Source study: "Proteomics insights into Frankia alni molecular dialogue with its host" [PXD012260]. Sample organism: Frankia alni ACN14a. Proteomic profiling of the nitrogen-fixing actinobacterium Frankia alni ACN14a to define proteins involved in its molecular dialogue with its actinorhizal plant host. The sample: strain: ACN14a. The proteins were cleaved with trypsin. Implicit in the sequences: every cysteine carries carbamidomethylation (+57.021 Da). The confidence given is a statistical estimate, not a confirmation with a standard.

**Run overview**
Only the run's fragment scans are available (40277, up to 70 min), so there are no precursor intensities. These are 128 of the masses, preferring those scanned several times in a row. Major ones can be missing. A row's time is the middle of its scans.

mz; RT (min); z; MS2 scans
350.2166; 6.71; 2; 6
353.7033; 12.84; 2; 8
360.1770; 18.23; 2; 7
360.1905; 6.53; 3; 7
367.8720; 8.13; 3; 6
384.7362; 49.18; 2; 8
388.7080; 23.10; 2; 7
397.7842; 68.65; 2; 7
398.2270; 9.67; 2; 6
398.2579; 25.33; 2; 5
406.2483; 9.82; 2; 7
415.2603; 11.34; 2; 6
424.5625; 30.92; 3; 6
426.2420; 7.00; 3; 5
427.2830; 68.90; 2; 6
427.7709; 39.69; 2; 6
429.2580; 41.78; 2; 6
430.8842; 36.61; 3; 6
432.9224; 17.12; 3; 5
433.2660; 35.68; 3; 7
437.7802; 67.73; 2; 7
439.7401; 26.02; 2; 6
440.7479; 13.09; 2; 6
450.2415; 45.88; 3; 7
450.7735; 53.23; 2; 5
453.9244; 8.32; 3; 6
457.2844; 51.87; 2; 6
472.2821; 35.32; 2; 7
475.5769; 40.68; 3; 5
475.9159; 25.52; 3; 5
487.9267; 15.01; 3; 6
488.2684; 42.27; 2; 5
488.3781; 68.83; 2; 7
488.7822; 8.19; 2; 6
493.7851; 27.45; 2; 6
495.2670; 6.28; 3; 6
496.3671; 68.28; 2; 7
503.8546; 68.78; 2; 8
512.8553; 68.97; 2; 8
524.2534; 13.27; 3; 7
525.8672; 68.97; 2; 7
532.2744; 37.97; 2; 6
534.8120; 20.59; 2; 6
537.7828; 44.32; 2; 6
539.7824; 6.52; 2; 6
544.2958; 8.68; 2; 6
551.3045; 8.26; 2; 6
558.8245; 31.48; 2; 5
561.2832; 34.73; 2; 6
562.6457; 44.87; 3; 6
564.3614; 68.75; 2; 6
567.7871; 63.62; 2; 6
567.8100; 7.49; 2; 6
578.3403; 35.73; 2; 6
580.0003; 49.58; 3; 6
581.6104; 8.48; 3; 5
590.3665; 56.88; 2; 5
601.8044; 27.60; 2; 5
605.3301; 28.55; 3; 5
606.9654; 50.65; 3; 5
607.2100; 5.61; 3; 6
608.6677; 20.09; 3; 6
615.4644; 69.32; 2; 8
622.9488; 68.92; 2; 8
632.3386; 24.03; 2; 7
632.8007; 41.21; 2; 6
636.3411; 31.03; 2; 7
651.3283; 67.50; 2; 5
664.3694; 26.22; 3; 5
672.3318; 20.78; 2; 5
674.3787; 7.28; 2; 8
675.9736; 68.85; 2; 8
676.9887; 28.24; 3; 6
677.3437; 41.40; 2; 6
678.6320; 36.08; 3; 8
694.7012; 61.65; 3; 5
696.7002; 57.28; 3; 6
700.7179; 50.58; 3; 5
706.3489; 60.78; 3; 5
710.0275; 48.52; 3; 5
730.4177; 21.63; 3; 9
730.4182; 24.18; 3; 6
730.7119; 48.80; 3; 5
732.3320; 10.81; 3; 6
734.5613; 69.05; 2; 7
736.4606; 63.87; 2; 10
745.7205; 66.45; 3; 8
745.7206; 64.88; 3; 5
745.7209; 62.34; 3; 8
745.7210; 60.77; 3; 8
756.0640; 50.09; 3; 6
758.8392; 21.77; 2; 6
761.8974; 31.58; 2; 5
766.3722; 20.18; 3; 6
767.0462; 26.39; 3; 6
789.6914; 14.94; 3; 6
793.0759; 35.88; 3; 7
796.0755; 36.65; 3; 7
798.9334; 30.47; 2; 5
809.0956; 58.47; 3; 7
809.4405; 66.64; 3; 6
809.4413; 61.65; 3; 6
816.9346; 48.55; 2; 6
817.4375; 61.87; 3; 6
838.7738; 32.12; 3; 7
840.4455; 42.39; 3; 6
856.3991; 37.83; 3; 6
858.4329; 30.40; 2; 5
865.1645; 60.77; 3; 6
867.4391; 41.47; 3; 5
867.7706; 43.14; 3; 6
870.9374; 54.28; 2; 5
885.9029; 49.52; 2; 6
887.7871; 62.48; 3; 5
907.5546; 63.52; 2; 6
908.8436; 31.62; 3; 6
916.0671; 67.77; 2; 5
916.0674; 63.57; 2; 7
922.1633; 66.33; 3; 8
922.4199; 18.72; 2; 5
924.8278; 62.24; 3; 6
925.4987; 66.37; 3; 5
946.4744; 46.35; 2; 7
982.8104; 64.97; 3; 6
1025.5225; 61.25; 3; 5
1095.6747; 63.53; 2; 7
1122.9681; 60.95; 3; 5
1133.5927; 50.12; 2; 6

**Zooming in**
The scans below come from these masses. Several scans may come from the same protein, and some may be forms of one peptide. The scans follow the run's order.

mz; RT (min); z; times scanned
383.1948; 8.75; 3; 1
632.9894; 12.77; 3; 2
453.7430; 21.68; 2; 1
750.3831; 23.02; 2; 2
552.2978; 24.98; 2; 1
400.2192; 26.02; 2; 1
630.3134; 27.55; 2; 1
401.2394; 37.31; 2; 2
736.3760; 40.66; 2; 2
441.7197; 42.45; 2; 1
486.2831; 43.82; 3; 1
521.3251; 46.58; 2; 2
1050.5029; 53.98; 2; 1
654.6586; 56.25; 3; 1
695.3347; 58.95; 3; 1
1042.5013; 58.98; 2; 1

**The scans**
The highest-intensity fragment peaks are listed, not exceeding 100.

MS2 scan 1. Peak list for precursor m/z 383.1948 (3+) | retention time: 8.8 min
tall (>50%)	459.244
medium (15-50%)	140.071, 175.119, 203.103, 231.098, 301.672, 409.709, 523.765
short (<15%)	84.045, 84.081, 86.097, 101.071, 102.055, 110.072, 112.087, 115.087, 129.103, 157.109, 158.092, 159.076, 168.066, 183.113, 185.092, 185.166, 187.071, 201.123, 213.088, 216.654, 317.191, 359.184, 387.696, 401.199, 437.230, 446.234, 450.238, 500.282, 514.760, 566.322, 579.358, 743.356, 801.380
Peak identities: y1 = 175.12; y3 = 317.19; y4 = 446.23; y5++ = 301.67; y6++ = 359.18; y7++ = 409.71; y8++ = 459.24; y9++ = 523.77; b2 = 231.10; y1-H2O = 157.11; y1-NH3 = 158.09; y7-NH3 = 801.38; y7-NH3++ = 401.20; y8-H2O++ = 450.24; y9-H2O++ = 514.76; b2-H2O = 213.09; a2 = 203.10; int VT-H2O = 183.11; int VT = 201.12; Imm-E-H2O = 84.05; Imm-E = 102.06; Imm-R-NH3 = 112.09
What it could be:
1) TEVTDREAAR [secure]
Protein: Circadian input-output histidine kinase CikA (FRAAL6455, Q0RBV2)

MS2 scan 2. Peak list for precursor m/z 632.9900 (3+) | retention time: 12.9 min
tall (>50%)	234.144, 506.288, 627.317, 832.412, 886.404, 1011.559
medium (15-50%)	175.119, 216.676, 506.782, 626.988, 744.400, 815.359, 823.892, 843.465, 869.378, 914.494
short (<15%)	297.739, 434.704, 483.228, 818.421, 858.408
Peak identities: y2 = 234.14; y7 = 744.40; y8 = 843.47; y9 = 914.49; y10 = 1011.56; y10++ = 506.29; b8 = 815.36; b9 = 886.40; b17++ = 832.41; b9-NH3 = 869.38; b9-H2O++ = 434.70; b10-H2O++ = 483.23; b17-NH3++ = 823.89; a9 = 858.41; p-H2O+++ = 626.99; p-NH3+++ = 627.32
What it could be:
1) QSGERGEAAPAVARPGESK [probable]
Protein: N-acetymuramyl-L-alanine amidase (amiB, Q0RAP4)

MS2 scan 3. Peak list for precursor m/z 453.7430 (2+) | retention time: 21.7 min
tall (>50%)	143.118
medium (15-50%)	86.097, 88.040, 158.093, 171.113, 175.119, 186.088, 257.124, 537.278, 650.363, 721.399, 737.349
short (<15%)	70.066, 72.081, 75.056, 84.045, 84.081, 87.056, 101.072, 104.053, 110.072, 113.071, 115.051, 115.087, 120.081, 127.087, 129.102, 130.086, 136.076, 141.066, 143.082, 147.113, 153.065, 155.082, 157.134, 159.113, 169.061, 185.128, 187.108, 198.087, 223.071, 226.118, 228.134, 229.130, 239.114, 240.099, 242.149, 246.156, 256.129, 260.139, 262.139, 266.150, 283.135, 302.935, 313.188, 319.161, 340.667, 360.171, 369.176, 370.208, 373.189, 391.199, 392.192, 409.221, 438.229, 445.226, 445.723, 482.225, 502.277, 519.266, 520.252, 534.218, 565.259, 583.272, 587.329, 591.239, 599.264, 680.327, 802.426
Peak identities: y1 = 175.12; y2 = 246.16; y3 = 409.22; y4 = 537.28; y5 = 650.36; y6 = 721.40; b2 = 186.09; b3 = 257.12; b4 = 370.21; y3-NH3 = 392.19; y4-H2O = 519.27; y4-NH3 = 520.25; b2-NH3 = 169.06; b3-H2O = 239.11; b3-NH3 = 240.10; a1 = 87.06; a2 = 158.09; a3 = 229.13; p-NH3++ = 445.23; int ALQ = 313.19; Imm-Q-NH3 = 84.05; Imm-L/I = 86.10; Imm-Q = 101.07; Imm-Y = 136.08
What it could be:
1) NAALQYAR [secure]
Protein: 3-oxoacyl-[acyl-carrier protein] reductase (FRAAL5306, Q0RF12)
Probably mixed in: GIGPTYGDK (2+, m/z 454.23): y1 = 147.11; b2 = 171.11; b3 = 228.13; y2 = 262.14; y3 = 319.16; y4 = 482.23; y5 = 583.27; y6 = 680.33; y7 = 737.35

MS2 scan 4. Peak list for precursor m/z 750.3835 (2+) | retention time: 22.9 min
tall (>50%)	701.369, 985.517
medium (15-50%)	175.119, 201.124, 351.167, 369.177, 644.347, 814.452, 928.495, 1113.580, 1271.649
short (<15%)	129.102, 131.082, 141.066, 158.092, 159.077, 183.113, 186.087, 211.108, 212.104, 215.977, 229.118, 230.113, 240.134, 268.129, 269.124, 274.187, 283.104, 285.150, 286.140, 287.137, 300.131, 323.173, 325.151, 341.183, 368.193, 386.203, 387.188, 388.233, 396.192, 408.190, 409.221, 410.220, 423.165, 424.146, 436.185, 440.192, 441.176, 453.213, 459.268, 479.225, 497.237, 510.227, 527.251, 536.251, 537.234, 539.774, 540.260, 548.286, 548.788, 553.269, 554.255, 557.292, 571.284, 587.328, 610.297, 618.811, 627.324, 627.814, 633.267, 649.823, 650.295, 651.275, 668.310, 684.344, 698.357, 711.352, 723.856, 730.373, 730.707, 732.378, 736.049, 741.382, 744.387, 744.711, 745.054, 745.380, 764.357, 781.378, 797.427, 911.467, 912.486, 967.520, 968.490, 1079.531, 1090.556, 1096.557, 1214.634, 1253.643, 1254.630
Peak identities: y1 = 175.12; y2 = 274.19; y3 = 388.23; y4 = 459.27; y5 = 587.33; y6 = 644.35; y7 = 701.37; y8 = 814.45; y9 = 928.50; y10 = 985.52; y11 = 1113.58; y11++ = 557.29; y12 = 1214.63; y13 = 1271.65; b2 = 229.12; b3 = 286.14; b4 = 387.19; y1-NH3 = 158.09; y6-NH3 = 627.32; y7-NH3 = 684.34; y8-NH3 = 797.43; y9-NH3 = 911.47; y10-NH3 = 968.49; y11-NH3 = 1096.56; y13-H2O = 1253.64; y13-NH3 = 1254.63; y13-NH3++ = 627.81; b2-H2O = 211.11; b3-H2O = 268.13; b4-H2O = 369.18; b5-H2O = 497.24; b6-H2O = 554.26; b8-H2O = 781.38; a2 = 201.12; p-H2O++ = 741.38; int GT-CO = 131.08; int GT-H2O = 141.07; int GT = 159.08; int QG = 186.09; int TQ-H2O = 212.10; int TQ = 230.11; int GTQ-H2O = 269.12; int GTQ = 287.14; int QGN = 300.13; int VGTQ = 386.20
What it could be:
1) EVGTQGNLGGQANVR [secure]
Protein: Circadian input-output histidine kinase CikA (FRAAL6455, Q0RBV2)

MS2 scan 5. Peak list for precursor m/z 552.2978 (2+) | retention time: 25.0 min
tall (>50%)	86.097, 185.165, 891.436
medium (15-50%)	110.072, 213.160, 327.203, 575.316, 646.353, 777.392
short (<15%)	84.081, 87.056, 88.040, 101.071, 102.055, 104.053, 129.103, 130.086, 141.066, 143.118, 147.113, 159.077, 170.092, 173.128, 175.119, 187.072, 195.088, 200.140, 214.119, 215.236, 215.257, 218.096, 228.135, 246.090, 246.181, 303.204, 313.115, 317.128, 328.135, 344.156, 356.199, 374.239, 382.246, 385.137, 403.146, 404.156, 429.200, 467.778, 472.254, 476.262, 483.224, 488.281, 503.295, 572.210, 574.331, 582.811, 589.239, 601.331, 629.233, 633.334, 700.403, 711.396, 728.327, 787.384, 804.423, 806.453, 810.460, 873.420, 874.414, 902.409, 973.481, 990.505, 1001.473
Peak identities: y1 = 147.11; y2 = 246.18; y3 = 303.20; y4 = 374.24; y5 = 488.28; y6 = 575.32; y7 = 646.35; y8 = 777.39; y9 = 891.44; y10 = 990.51; b2 = 213.16; b3 = 327.20; y1-H2O = 129.10; y1-NH3 = 130.09; y9-H2O = 873.42; y9-NH3 = 874.41; y10-NH3 = 973.48; a2 = 185.17; int AS-H2O = 141.07; int AS = 159.08; int VN = 214.12; int NM-CO = 218.10; int AGV = 228.14; int NM = 246.09; int NMA = 317.13; int ASNA = 344.16; Imm-K-NH3 = 84.08; Imm-L/I = 86.10; Imm-N = 87.06; Imm-M = 104.05
What it could be:
1) IVNMASNAGVK [secure]
Protein: 3-oxoacyl-[acyl-carrier protein] reductase (FRAAL5306, Q0RF12)

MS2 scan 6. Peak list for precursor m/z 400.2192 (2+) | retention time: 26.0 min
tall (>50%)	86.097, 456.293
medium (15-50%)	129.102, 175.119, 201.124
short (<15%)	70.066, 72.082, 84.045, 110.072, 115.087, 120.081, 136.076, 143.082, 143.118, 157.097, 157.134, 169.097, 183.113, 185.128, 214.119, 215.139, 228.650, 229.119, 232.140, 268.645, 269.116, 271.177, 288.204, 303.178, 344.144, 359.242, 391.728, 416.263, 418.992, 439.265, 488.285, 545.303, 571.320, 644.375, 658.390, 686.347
Peak identities: y1 = 175.12; y2 = 288.20; y3 = 359.24; y4 = 456.29; y4++ = 228.65; y5 = 571.32; y6 = 686.35; b2 = 229.12; b3 = 344.14; y2-NH3 = 271.18; y4-NH3 = 439.27; a2 = 201.12; int AL-CO = 157.13; int PA = 169.10; int AL = 185.13; Imm-P = 70.07; Imm-L/I = 86.10
What it could be:
1) LDDPALR [secure]
Protein: Circadian input-output histidine kinase CikA (FRAAL6455, Q0RBV2)

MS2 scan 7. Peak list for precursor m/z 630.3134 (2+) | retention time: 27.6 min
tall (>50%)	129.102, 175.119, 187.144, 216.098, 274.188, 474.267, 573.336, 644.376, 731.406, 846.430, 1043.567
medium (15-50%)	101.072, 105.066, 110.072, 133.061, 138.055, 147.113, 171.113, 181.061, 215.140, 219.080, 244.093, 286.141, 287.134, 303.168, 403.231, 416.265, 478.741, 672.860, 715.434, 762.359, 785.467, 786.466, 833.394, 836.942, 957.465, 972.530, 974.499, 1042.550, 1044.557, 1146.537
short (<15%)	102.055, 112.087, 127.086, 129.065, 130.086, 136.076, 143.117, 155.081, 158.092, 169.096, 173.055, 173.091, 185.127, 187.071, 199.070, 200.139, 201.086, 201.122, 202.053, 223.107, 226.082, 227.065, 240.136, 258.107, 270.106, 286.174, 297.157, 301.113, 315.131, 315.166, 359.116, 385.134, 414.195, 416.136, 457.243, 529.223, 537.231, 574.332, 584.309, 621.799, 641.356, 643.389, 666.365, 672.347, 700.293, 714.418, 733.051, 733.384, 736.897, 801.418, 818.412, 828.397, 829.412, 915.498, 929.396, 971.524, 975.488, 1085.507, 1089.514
Peak identities: y1 = 175.12; y2 = 274.19; y3 = 403.23; y4 = 474.27; y5 = 573.34; y6 = 644.38; y7 = 731.41; y8 = 846.43; y9 = 974.50; y10 = 1089.51; y11 = 1146.54; b2 = 171.11; b3 = 286.14; b4 = 414.20; b5 = 529.22; b11 = 1085.51; y1-NH3 = 158.09; y4-NH3 = 457.24; y8-NH3 = 829.41; y9-NH3 = 957.47; y9-H2O++ = 478.74; a2 = 143.12; p-NH3++ = 621.80; int GDQ = 301.11; Imm-Q = 101.07; Imm-E = 102.06; Imm-R-NH3 = 112.09
What it could be:
1) LGDQDSAVAEVR [secure]
Protein: N-acetymuramyl-L-alanine amidase (amiB, Q0RAP4)
Probably mixed in: SQAGEAAQVLQR (2+, m/z 629.33): b2 = 216.10; b3 = 287.13; y3 = 416.27; y5 = 643.39; y7 = 785.47; y9 = 971.52

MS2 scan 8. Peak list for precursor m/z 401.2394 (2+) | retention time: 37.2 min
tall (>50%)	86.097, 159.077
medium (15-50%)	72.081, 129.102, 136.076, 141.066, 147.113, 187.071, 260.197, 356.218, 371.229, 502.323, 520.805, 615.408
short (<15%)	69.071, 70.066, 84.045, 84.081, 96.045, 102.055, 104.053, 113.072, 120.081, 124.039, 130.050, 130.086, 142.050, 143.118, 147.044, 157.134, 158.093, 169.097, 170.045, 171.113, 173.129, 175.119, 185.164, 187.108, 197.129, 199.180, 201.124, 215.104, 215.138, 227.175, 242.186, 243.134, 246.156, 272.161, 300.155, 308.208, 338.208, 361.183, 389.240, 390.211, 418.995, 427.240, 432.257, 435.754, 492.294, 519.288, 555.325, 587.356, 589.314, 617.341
Peak identities: y1 = 147.11; y2 = 260.20; y3 = 389.24; y4 = 502.32; y5 = 615.41; y5++ = 308.21; b2 = 187.07; b3 = 300.16; y1-H2O = 129.10; y1-NH3 = 130.09; y2-H2O = 242.19; y3-H2O = 371.23; a2 = 159.08; a3 = 272.16; int IL-CO = 199.18; int EI-CO = 215.14; int IL = 227.18; int EI = 243.13; int EIL-H2O = 338.21; int EIL = 356.22; Imm-E-H2O = 84.05; Imm-K-NH3 = 84.08; Imm-L/I = 86.10; Imm-E = 102.06
What it could be:
1) GEILELK [secure]
Protein: Circadian input-output histidine kinase CikA (FRAAL6455, Q0RBV2)

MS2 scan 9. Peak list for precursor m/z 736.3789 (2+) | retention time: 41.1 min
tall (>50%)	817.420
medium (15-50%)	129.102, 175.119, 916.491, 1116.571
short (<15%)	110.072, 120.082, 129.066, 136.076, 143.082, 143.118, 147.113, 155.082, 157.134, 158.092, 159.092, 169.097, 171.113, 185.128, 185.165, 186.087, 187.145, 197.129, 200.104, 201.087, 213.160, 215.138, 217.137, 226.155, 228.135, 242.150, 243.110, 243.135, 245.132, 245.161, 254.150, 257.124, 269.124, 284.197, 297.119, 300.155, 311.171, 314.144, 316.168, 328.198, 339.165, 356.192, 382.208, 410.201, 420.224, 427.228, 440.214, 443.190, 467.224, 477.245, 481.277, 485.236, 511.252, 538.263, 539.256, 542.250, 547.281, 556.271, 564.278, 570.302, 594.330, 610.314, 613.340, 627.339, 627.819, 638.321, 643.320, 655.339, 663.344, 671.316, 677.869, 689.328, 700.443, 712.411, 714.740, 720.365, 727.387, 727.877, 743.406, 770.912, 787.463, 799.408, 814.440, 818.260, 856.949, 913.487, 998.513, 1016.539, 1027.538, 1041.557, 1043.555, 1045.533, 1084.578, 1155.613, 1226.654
Peak identities: y1 = 147.11; y3 = 420.22; y4 = 477.25; y5 = 564.28; y6 = 663.34; y7 = 720.37; y8 = 817.42; y9 = 916.49; y10 = 1045.53; y11 = 1116.57; b2 = 171.11; b3 = 228.14; b4 = 356.19; b5 = 427.23; b6 = 556.27; b7 = 655.34; y1-H2O = 129.10; y2-NH3 = 316.17; y8-H2O = 799.41; b4-NH3 = 339.17; b5-NH3 = 410.20; b6-H2O = 538.26; b7-NH3 = 638.32; a2 = 143.12; a4 = 328.20; p-NH3++ = 727.88; int PG = 155.08; int GQ-CO = 158.09; int GQ = 186.09; int VP = 197.13; int QA = 200.10; int AE = 201.09; int GGQ = 243.11; int VPG = 254.15; int GQA = 257.12; int AEV = 300.16; int GGQA = 314.14; int PGVSGS = 485.24; Imm-W = 159.09
What it could be:
1) LGGQAEVPGVSGSWK [secure]
Protein: Circadian input-output histidine kinase CikA (FRAAL6455, Q0RBV2)

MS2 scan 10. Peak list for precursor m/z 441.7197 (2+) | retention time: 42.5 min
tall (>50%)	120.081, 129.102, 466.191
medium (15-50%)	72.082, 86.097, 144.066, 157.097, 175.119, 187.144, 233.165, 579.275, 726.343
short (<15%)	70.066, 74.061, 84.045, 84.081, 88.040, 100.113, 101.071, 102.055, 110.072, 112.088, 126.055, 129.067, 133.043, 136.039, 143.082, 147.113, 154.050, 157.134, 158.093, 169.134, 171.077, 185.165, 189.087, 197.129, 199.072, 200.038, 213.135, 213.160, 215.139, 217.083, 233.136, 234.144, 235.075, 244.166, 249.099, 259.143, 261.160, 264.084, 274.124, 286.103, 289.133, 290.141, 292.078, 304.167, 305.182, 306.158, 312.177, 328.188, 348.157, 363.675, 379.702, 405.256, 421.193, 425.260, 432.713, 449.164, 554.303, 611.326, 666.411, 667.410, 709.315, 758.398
Peak identities: y1 = 175.12; y2 = 306.16; y3 = 466.19; y4 = 579.28; y4++ = 290.14; y5 = 726.34; y5++ = 363.68; b2 = 157.10; b3 = 304.17; y1-NH3 = 158.09; y2-NH3 = 289.13; y3-NH3 = 449.16; y5-NH3 = 709.32; a2 = 129.10; p-H2O++ = 432.71; int FL-CO = 233.17; int FL = 261.16; int CM-CO = 264.08; int LC = 274.12; int CM = 292.08; int FLC = 421.19; Imm-V = 72.08; Imm-L/I = 86.10; Imm-R-NH3 = 112.09; Imm-F = 120.08; Imm-C(cam) = 133.04
What it could be:
1) GVFLCMR [secure]
Protein: 3-oxoacyl-[acyl-carrier protein] reductase (FRAAL5306, Q0RF12)
Probably mixed in: DTSM[+15.9949]LFGELHR (3+, m/z 441.21): b2 = 217.08; y2 = 312.18; y3 = 425.26; y4 = 554.30; y5 = 611.33; y6 = 758.40

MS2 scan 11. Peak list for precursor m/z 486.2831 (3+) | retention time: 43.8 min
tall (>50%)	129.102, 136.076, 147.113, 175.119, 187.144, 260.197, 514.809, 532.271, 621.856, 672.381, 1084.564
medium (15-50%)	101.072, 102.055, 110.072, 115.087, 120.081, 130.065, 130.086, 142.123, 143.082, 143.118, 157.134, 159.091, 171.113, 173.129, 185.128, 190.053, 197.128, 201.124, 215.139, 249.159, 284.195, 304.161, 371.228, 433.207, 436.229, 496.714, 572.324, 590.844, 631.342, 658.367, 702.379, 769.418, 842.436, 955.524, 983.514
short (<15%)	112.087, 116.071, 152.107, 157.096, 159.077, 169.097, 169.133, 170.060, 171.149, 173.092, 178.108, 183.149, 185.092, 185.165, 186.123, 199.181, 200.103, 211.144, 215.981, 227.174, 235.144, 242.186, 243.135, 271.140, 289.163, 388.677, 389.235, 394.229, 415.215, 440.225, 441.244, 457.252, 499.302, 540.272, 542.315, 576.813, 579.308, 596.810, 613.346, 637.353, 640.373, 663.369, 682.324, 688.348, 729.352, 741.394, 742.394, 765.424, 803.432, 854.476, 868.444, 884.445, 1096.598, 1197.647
Relative to scan 8, the neutral mass is about 655.36 Da heavier. Shared peaks include scan 8's y1, y2 and y3. Shifted by that mass: scan 8's b2 to 842.44 (b8 here), b3 to 955.52 (b9 here).
Peak identities: y1 = 147.11; y2 = 260.20; y3 = 389.24; y9++ = 514.81; y10++ = 572.32; y11++ = 621.86; y12++ = 672.38; b2 = 215.14; b8 = 842.44; b9 = 955.52; b11 = 1197.65; y1-H2O = 129.10; y1-NH3 = 130.09; y2-H2O = 242.19; y3-H2O = 371.23; y11-NH3++ = 613.35; y12-H2O++ = 663.37; b2-H2O = 197.13; a2 = 187.14; Imm-E = 102.06; Imm-R-NH3 = 112.09
What it could be:
1) ITVDARGEILELK [secure]
Protein: Circadian input-output histidine kinase CikA (FRAAL6455, Q0RBV2)

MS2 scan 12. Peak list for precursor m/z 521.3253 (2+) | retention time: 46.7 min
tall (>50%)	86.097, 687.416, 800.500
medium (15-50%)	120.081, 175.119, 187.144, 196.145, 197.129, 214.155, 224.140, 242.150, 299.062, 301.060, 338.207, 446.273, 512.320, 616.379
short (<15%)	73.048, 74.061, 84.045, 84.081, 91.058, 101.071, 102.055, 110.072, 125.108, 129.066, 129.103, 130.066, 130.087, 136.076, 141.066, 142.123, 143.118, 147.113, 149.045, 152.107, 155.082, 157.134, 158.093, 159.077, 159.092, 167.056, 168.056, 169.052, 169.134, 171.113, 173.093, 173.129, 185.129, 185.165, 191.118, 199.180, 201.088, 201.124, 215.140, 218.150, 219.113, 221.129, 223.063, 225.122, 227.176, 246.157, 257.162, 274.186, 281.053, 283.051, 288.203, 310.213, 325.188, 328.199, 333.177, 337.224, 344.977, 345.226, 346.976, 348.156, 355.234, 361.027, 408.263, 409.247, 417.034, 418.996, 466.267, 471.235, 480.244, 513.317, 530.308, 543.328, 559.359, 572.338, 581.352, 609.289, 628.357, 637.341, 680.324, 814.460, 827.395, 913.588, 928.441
Peak identities: y1 = 175.12; y2 = 274.19; y3 = 345.23; y4 = 446.27; y5 = 559.36; y6 = 616.38; y7 = 687.42; y8 = 800.50; y9 = 913.59; b2 = 242.15; b3 = 355.23; y1-NH3 = 158.09; y2-NH3 = 257.16; y3-NH3 = 328.20; b2-H2O = 224.14; b2-NH3 = 225.12; b3-H2O = 337.22; b3-NH3 = 338.21; b4-H2O = 408.26; b4-NH3 = 409.25; b5-NH3 = 466.27; a1 = 101.07; a2 = 214.16; p-H2O++ = 512.32; int AG = 129.07; int GL-CO = 143.12; int TA-H2O = 155.08; int LA-CO = 157.13; int GL = 171.11; int TA = 173.09; int LA = 185.13; int LT-CO = 187.14; int LT-H2O = 197.13; int LL-CO = 199.18; int LT = 215.14; int LL = 227.18; Imm-T = 74.06; Imm-Q-NH3 = 84.05; Imm-L/I = 86.10
What it could be:
1) QLLAGLTAVR [secure]
Protein: Circadian input-output histidine kinase CikA (FRAAL6455, Q0RBV2)

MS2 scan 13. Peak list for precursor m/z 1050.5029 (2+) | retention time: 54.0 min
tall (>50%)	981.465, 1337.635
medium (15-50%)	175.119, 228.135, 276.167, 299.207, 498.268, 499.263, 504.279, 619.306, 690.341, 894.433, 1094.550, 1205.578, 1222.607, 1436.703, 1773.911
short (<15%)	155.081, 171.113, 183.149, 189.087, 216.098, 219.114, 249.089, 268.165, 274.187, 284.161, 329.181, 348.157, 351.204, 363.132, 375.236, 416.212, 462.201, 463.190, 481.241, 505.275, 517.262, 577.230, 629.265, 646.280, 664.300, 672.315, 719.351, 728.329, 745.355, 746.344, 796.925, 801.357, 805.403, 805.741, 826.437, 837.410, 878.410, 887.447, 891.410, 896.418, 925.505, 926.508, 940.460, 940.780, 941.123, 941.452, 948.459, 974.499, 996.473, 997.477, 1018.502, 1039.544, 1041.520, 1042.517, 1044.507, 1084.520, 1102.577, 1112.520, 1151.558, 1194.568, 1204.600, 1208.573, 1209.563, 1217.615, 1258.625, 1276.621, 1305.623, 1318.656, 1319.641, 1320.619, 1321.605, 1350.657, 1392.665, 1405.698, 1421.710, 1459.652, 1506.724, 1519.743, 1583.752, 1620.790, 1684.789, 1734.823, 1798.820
Peak identities: y1 = 175.12; y2 = 276.17; y3 = 375.24; y4 = 504.28; y5 = 619.31; y6 = 690.34; y7 = 837.41; y8 = 894.43; y9 = 981.47; y10 = 1094.55; y11 = 1222.61; y12 = 1337.64; y13 = 1436.70; y14 = 1583.75; y15 = 1684.79; y16 = 1798.82; b2 = 189.09; b4 = 416.21; b5 = 517.26; b6 = 664.30; y11-H2O = 1204.60; y11-NH3 = 1205.58; y12-NH3 = 1320.62; y14-CH4SO = 1519.74; y15-CH4SO = 1620.79; y16-CH4SO = 1734.82; y16-NH3++ = 891.41; b3-H2O = 284.16; b7-H2O = 745.36; b7-NH3 = 746.34; p-CH4SO++ = 1018.50; int NT = 216.10; int FA = 219.11; int IN = 228.14; int TM[+15.9949] = 249.09; int TIN = 329.18; int TM[+15.9949]V = 348.16; int NTM[+15.9949] = 363.13; int NTM[+15.9949]V = 462.20
What it could be:
1) STINTM[+15.9949]VDQLSGFADEVTR [secure]
Protein: Circadian input-output histidine kinase CikA (FRAAL6455, Q0RBV2)

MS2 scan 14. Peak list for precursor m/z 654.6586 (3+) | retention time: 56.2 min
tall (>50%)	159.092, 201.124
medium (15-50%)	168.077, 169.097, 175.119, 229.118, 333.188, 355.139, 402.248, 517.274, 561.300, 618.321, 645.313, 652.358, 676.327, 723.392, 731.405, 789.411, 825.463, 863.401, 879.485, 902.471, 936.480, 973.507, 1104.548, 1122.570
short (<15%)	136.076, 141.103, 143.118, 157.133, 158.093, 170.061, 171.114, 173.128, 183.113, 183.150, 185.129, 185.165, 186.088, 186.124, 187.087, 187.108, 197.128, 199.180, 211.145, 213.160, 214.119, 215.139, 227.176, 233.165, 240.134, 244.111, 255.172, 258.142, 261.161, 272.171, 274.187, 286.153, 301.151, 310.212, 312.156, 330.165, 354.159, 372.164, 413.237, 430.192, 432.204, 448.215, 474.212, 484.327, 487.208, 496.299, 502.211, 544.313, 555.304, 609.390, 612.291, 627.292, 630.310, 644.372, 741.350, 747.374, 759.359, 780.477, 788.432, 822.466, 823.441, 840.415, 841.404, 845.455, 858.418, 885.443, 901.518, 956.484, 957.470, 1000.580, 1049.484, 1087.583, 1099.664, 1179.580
Peak identities: y1 = 175.12; y2 = 274.19; y3 = 402.25; y4 = 517.27; y5 = 618.32; y6 = 731.41; y7 = 845.46; y8 = 902.47; y9 = 973.51; y10 = 1104.55; b2 = 229.12; b3 = 330.17; b6 = 645.31; b7 = 759.36; b8 = 858.42; y1-NH3 = 158.09; y5-NH3++ = 301.15; y8-NH3 = 885.44; y9-NH3 = 956.48; b3-H2O = 312.16; b6-H2O = 627.29; b7-H2O = 741.35; b8-H2O = 840.42; b8-NH3 = 841.40; a2 = 201.12; int ESVN = 430.19
What it could be:
1) DLTESVNVMAGNLTDQVR [secure]
Protein: Circadian input-output histidine kinase CikA (FRAAL6455, Q0RBV2)
Probably mixed in: WGWGVAPPWRP (2+, m/z 654.83): b2 = 244.11; y2 = 272.17; b4 = 487.21; y4 = 555.30; y5 = 652.36; y6 = 723.39; y7 = 822.47; y8 = 879.49

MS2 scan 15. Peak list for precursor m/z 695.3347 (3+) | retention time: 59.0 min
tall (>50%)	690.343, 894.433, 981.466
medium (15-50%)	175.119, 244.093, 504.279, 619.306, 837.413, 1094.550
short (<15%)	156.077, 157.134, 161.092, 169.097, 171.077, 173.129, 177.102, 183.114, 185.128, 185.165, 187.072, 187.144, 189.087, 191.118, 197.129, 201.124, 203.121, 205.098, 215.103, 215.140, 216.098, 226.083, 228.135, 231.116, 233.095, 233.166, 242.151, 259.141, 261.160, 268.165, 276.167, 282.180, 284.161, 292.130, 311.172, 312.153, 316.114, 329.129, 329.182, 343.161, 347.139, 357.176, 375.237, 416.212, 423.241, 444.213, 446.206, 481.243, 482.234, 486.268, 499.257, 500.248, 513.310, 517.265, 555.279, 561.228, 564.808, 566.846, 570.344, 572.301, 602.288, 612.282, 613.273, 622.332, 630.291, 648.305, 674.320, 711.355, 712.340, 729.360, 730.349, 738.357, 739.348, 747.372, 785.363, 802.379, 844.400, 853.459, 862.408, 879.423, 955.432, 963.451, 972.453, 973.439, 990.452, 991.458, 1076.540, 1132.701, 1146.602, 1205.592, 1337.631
Relative to scan 13, this peptide measures about 16.01 Da lighter. Recurring here: that scan's y4, y5, y6, y7, y8, y9, y10 and y12. Moved by the same mass: scan 13's b6 to 648.31.
Peak identities: y1 = 175.12; y2 = 276.17; y3 = 375.24; y4 = 504.28; y5 = 619.31; y6 = 690.34; y7 = 837.41; y8 = 894.43; y9 = 981.47; y10 = 1094.55; y12 = 1337.63; b2 = 189.09; b4 = 416.21; b5 = 517.27; b6 = 648.31; b7 = 747.37; b8 = 862.41; b9 = 990.45; y2-NH3 = 259.14; y4-H2O = 486.27; y9-H2O = 963.45; y9-H2O++ = 482.23; y10-H2O = 1076.54; y11-NH3 = 1205.59; b2-H2O = 171.08; b3-H2O = 284.16; b5-H2O = 499.26; b6-H2O = 630.29; b7-H2O = 729.36; b7-NH3 = 730.35; b9-H2O = 972.45; b9-NH3 = 973.44; a2 = 161.09; int LS-CO = 173.13; int GF-CO = 177.10; int LS-H2O = 183.11; int AD = 187.07; int TI-CO = 187.14; int TI-H2O = 197.13; int LS = 201.12; int MV-CO = 203.12; int GF = 205.10; int VD = 215.10; int TI = 215.14; int NT = 216.10; int IN = 228.14; int MV = 231.12; int TM = 233.10; int QL = 242.15; int DQ = 244.09; int SGF = 292.13; int TIN-H2O = 311.17; int ADE = 316.11; int NTM-H2O = 329.13; int TIN = 329.18; int VDQ = 343.16; int NTM = 347.14; int DQL = 357.18; int DQLS = 444.21; int NTMV = 446.21; b9 iso1 = 991.46
What it could be:
1) STINTMVDQLSGFADEVTR [secure]
Protein: Circadian input-output histidine kinase CikA (FRAAL6455, Q0RBV2)

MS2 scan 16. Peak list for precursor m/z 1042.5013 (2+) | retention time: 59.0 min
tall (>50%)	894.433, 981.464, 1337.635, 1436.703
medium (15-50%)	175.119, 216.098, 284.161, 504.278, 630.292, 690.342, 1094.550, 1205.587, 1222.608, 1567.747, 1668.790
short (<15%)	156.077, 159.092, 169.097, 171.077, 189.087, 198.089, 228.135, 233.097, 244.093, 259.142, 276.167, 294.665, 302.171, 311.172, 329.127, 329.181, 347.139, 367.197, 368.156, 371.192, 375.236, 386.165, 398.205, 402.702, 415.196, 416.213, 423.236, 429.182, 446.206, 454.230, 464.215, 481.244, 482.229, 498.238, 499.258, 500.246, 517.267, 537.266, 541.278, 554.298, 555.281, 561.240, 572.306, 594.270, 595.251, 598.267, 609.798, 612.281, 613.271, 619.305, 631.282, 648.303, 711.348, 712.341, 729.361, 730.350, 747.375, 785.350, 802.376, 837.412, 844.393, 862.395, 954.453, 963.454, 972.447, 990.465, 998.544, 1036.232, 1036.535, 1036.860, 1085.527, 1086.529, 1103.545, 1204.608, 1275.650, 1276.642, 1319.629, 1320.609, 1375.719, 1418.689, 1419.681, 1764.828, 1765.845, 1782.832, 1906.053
Same neutral mass as scan 15, at another charge and at about the same time. The peaks in common include scan 15's y4, y5, y6, y7, y8, y9, y10 and y12.
Peak identities: y1 = 175.12; y2 = 276.17; y3 = 375.24; y4 = 504.28; y5 = 619.31; y6 = 690.34; y7 = 837.41; y8 = 894.43; y9 = 981.46; y10 = 1094.55; y11 = 1222.61; y12 = 1337.64; y13 = 1436.70; y14 = 1567.75; y15 = 1668.79; y16 = 1782.83; b2 = 189.09; b3 = 302.17; b4 = 416.21; b5 = 517.27; b6 = 648.30; b7 = 747.38; b8 = 862.40; b9 = 990.47; b10 = 1103.55; y2-NH3 = 259.14; y9-H2O = 963.45; y9-H2O++ = 482.23; y11-H2O = 1204.61; y11-NH3 = 1205.59; y12-H2O = 1319.63; y12-NH3 = 1320.61; y13-H2O = 1418.69; y13-NH3 = 1419.68; y16-H2O = 1764.83; b2-H2O = 171.08; b3-H2O = 284.16; b4-H2O = 398.21; b6-H2O = 630.29; b6-NH3 = 631.28; b7-H2O = 729.36; b7-NH3 = 730.35; b8-H2O = 844.39; b9-H2O = 972.45; b10-H2O = 1085.53; int NT-H2O = 198.09; int NT = 216.10; int IN = 228.14; int TM = 233.10; int DQ = 244.09; int TIN-H2O = 311.17; int NTM-H2O = 329.13; int TIN = 329.18; int NTM = 347.14; int NTMV = 446.21; b10-H2O iso1 = 1086.53; y16-H2O iso1 = 1765.85
What it could be:
1) STINTMVDQLSGFADEVTR [secure]
Protein: Circadian input-output histidine kinase CikA (FRAAL6455, Q0RBV2)

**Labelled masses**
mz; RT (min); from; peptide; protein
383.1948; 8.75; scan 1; TEVTDREAAR; Circadian input-output histidine kinase CikA (Q0RBV2)
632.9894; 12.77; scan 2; QSGERGEAAPAVARPGESK; amiB
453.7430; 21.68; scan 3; NAALQYAR; 3-oxoacyl-[acyl-carrier protein] reductase (Q0RF12)
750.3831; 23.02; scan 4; EVGTQGNLGGQANVR; Circadian input-output histidine kinase CikA (Q0RBV2)
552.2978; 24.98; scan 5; IVNMASNAGVK; 3-oxoacyl-[acyl-carrier protein] reductase (Q0RF12)
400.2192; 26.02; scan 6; LDDPALR; Circadian input-output histidine kinase CikA (Q0RBV2)
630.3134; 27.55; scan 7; LGDQDSAVAEVR; amiB
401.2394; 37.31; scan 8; GEILELK; Circadian input-output histidine kinase CikA (Q0RBV2)
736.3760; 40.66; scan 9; LGGQAEVPGVSGSWK; Circadian input-output histidine kinase CikA (Q0RBV2)
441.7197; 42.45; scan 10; GVFLCMR; 3-oxoacyl-[acyl-carrier protein] reductase (Q0RF12)
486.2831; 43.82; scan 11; ITVDARGEILELK; Circadian input-output histidine kinase CikA (Q0RBV2)
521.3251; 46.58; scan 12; QLLAGLTAVR; Circadian input-output histidine kinase CikA (Q0RBV2)
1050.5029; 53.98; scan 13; STINTM[+15.9949]VDQLSGFADEVTR; Circadian input-output histidine kinase CikA (Q0RBV2)
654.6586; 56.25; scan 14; DLTESVNVMAGNLTDQVR; Circadian input-output histidine kinase CikA (Q0RBV2)
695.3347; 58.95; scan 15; STINTMVDQLSGFADEVTR; Circadian input-output histidine kinase CikA (Q0RBV2)
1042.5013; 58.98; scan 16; STINTMVDQLSGFADEVTR; Circadian input-output histidine kinase CikA (Q0RBV2)

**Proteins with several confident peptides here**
- Scans 1, 4, 6, 8, 9, 11, 12, 13, 14, 15 and 16: 9 peptides of Circadian input-output histidine kinase CikA (FRAAL6455, Q0RBV2). These scans cover residues 44-53, 56-72, 122-136, 172-203, 321-338 and 391-405 of its 1340 residues.
- Scans 2 and 7: 2 peptides of N-acetymuramyl-L-alanine amidase (amiB, Q0RAP4). These scans cover residues 3-14 and 29-47 of its 423 residues.
- Scans 3, 5 and 10: 3 peptides of 3-oxoacyl-[acyl-carrier protein] reductase (FRAAL5306, Q0RF12). These scans cover residues 117-123, 137-147 and 168-175 of its 248 residues.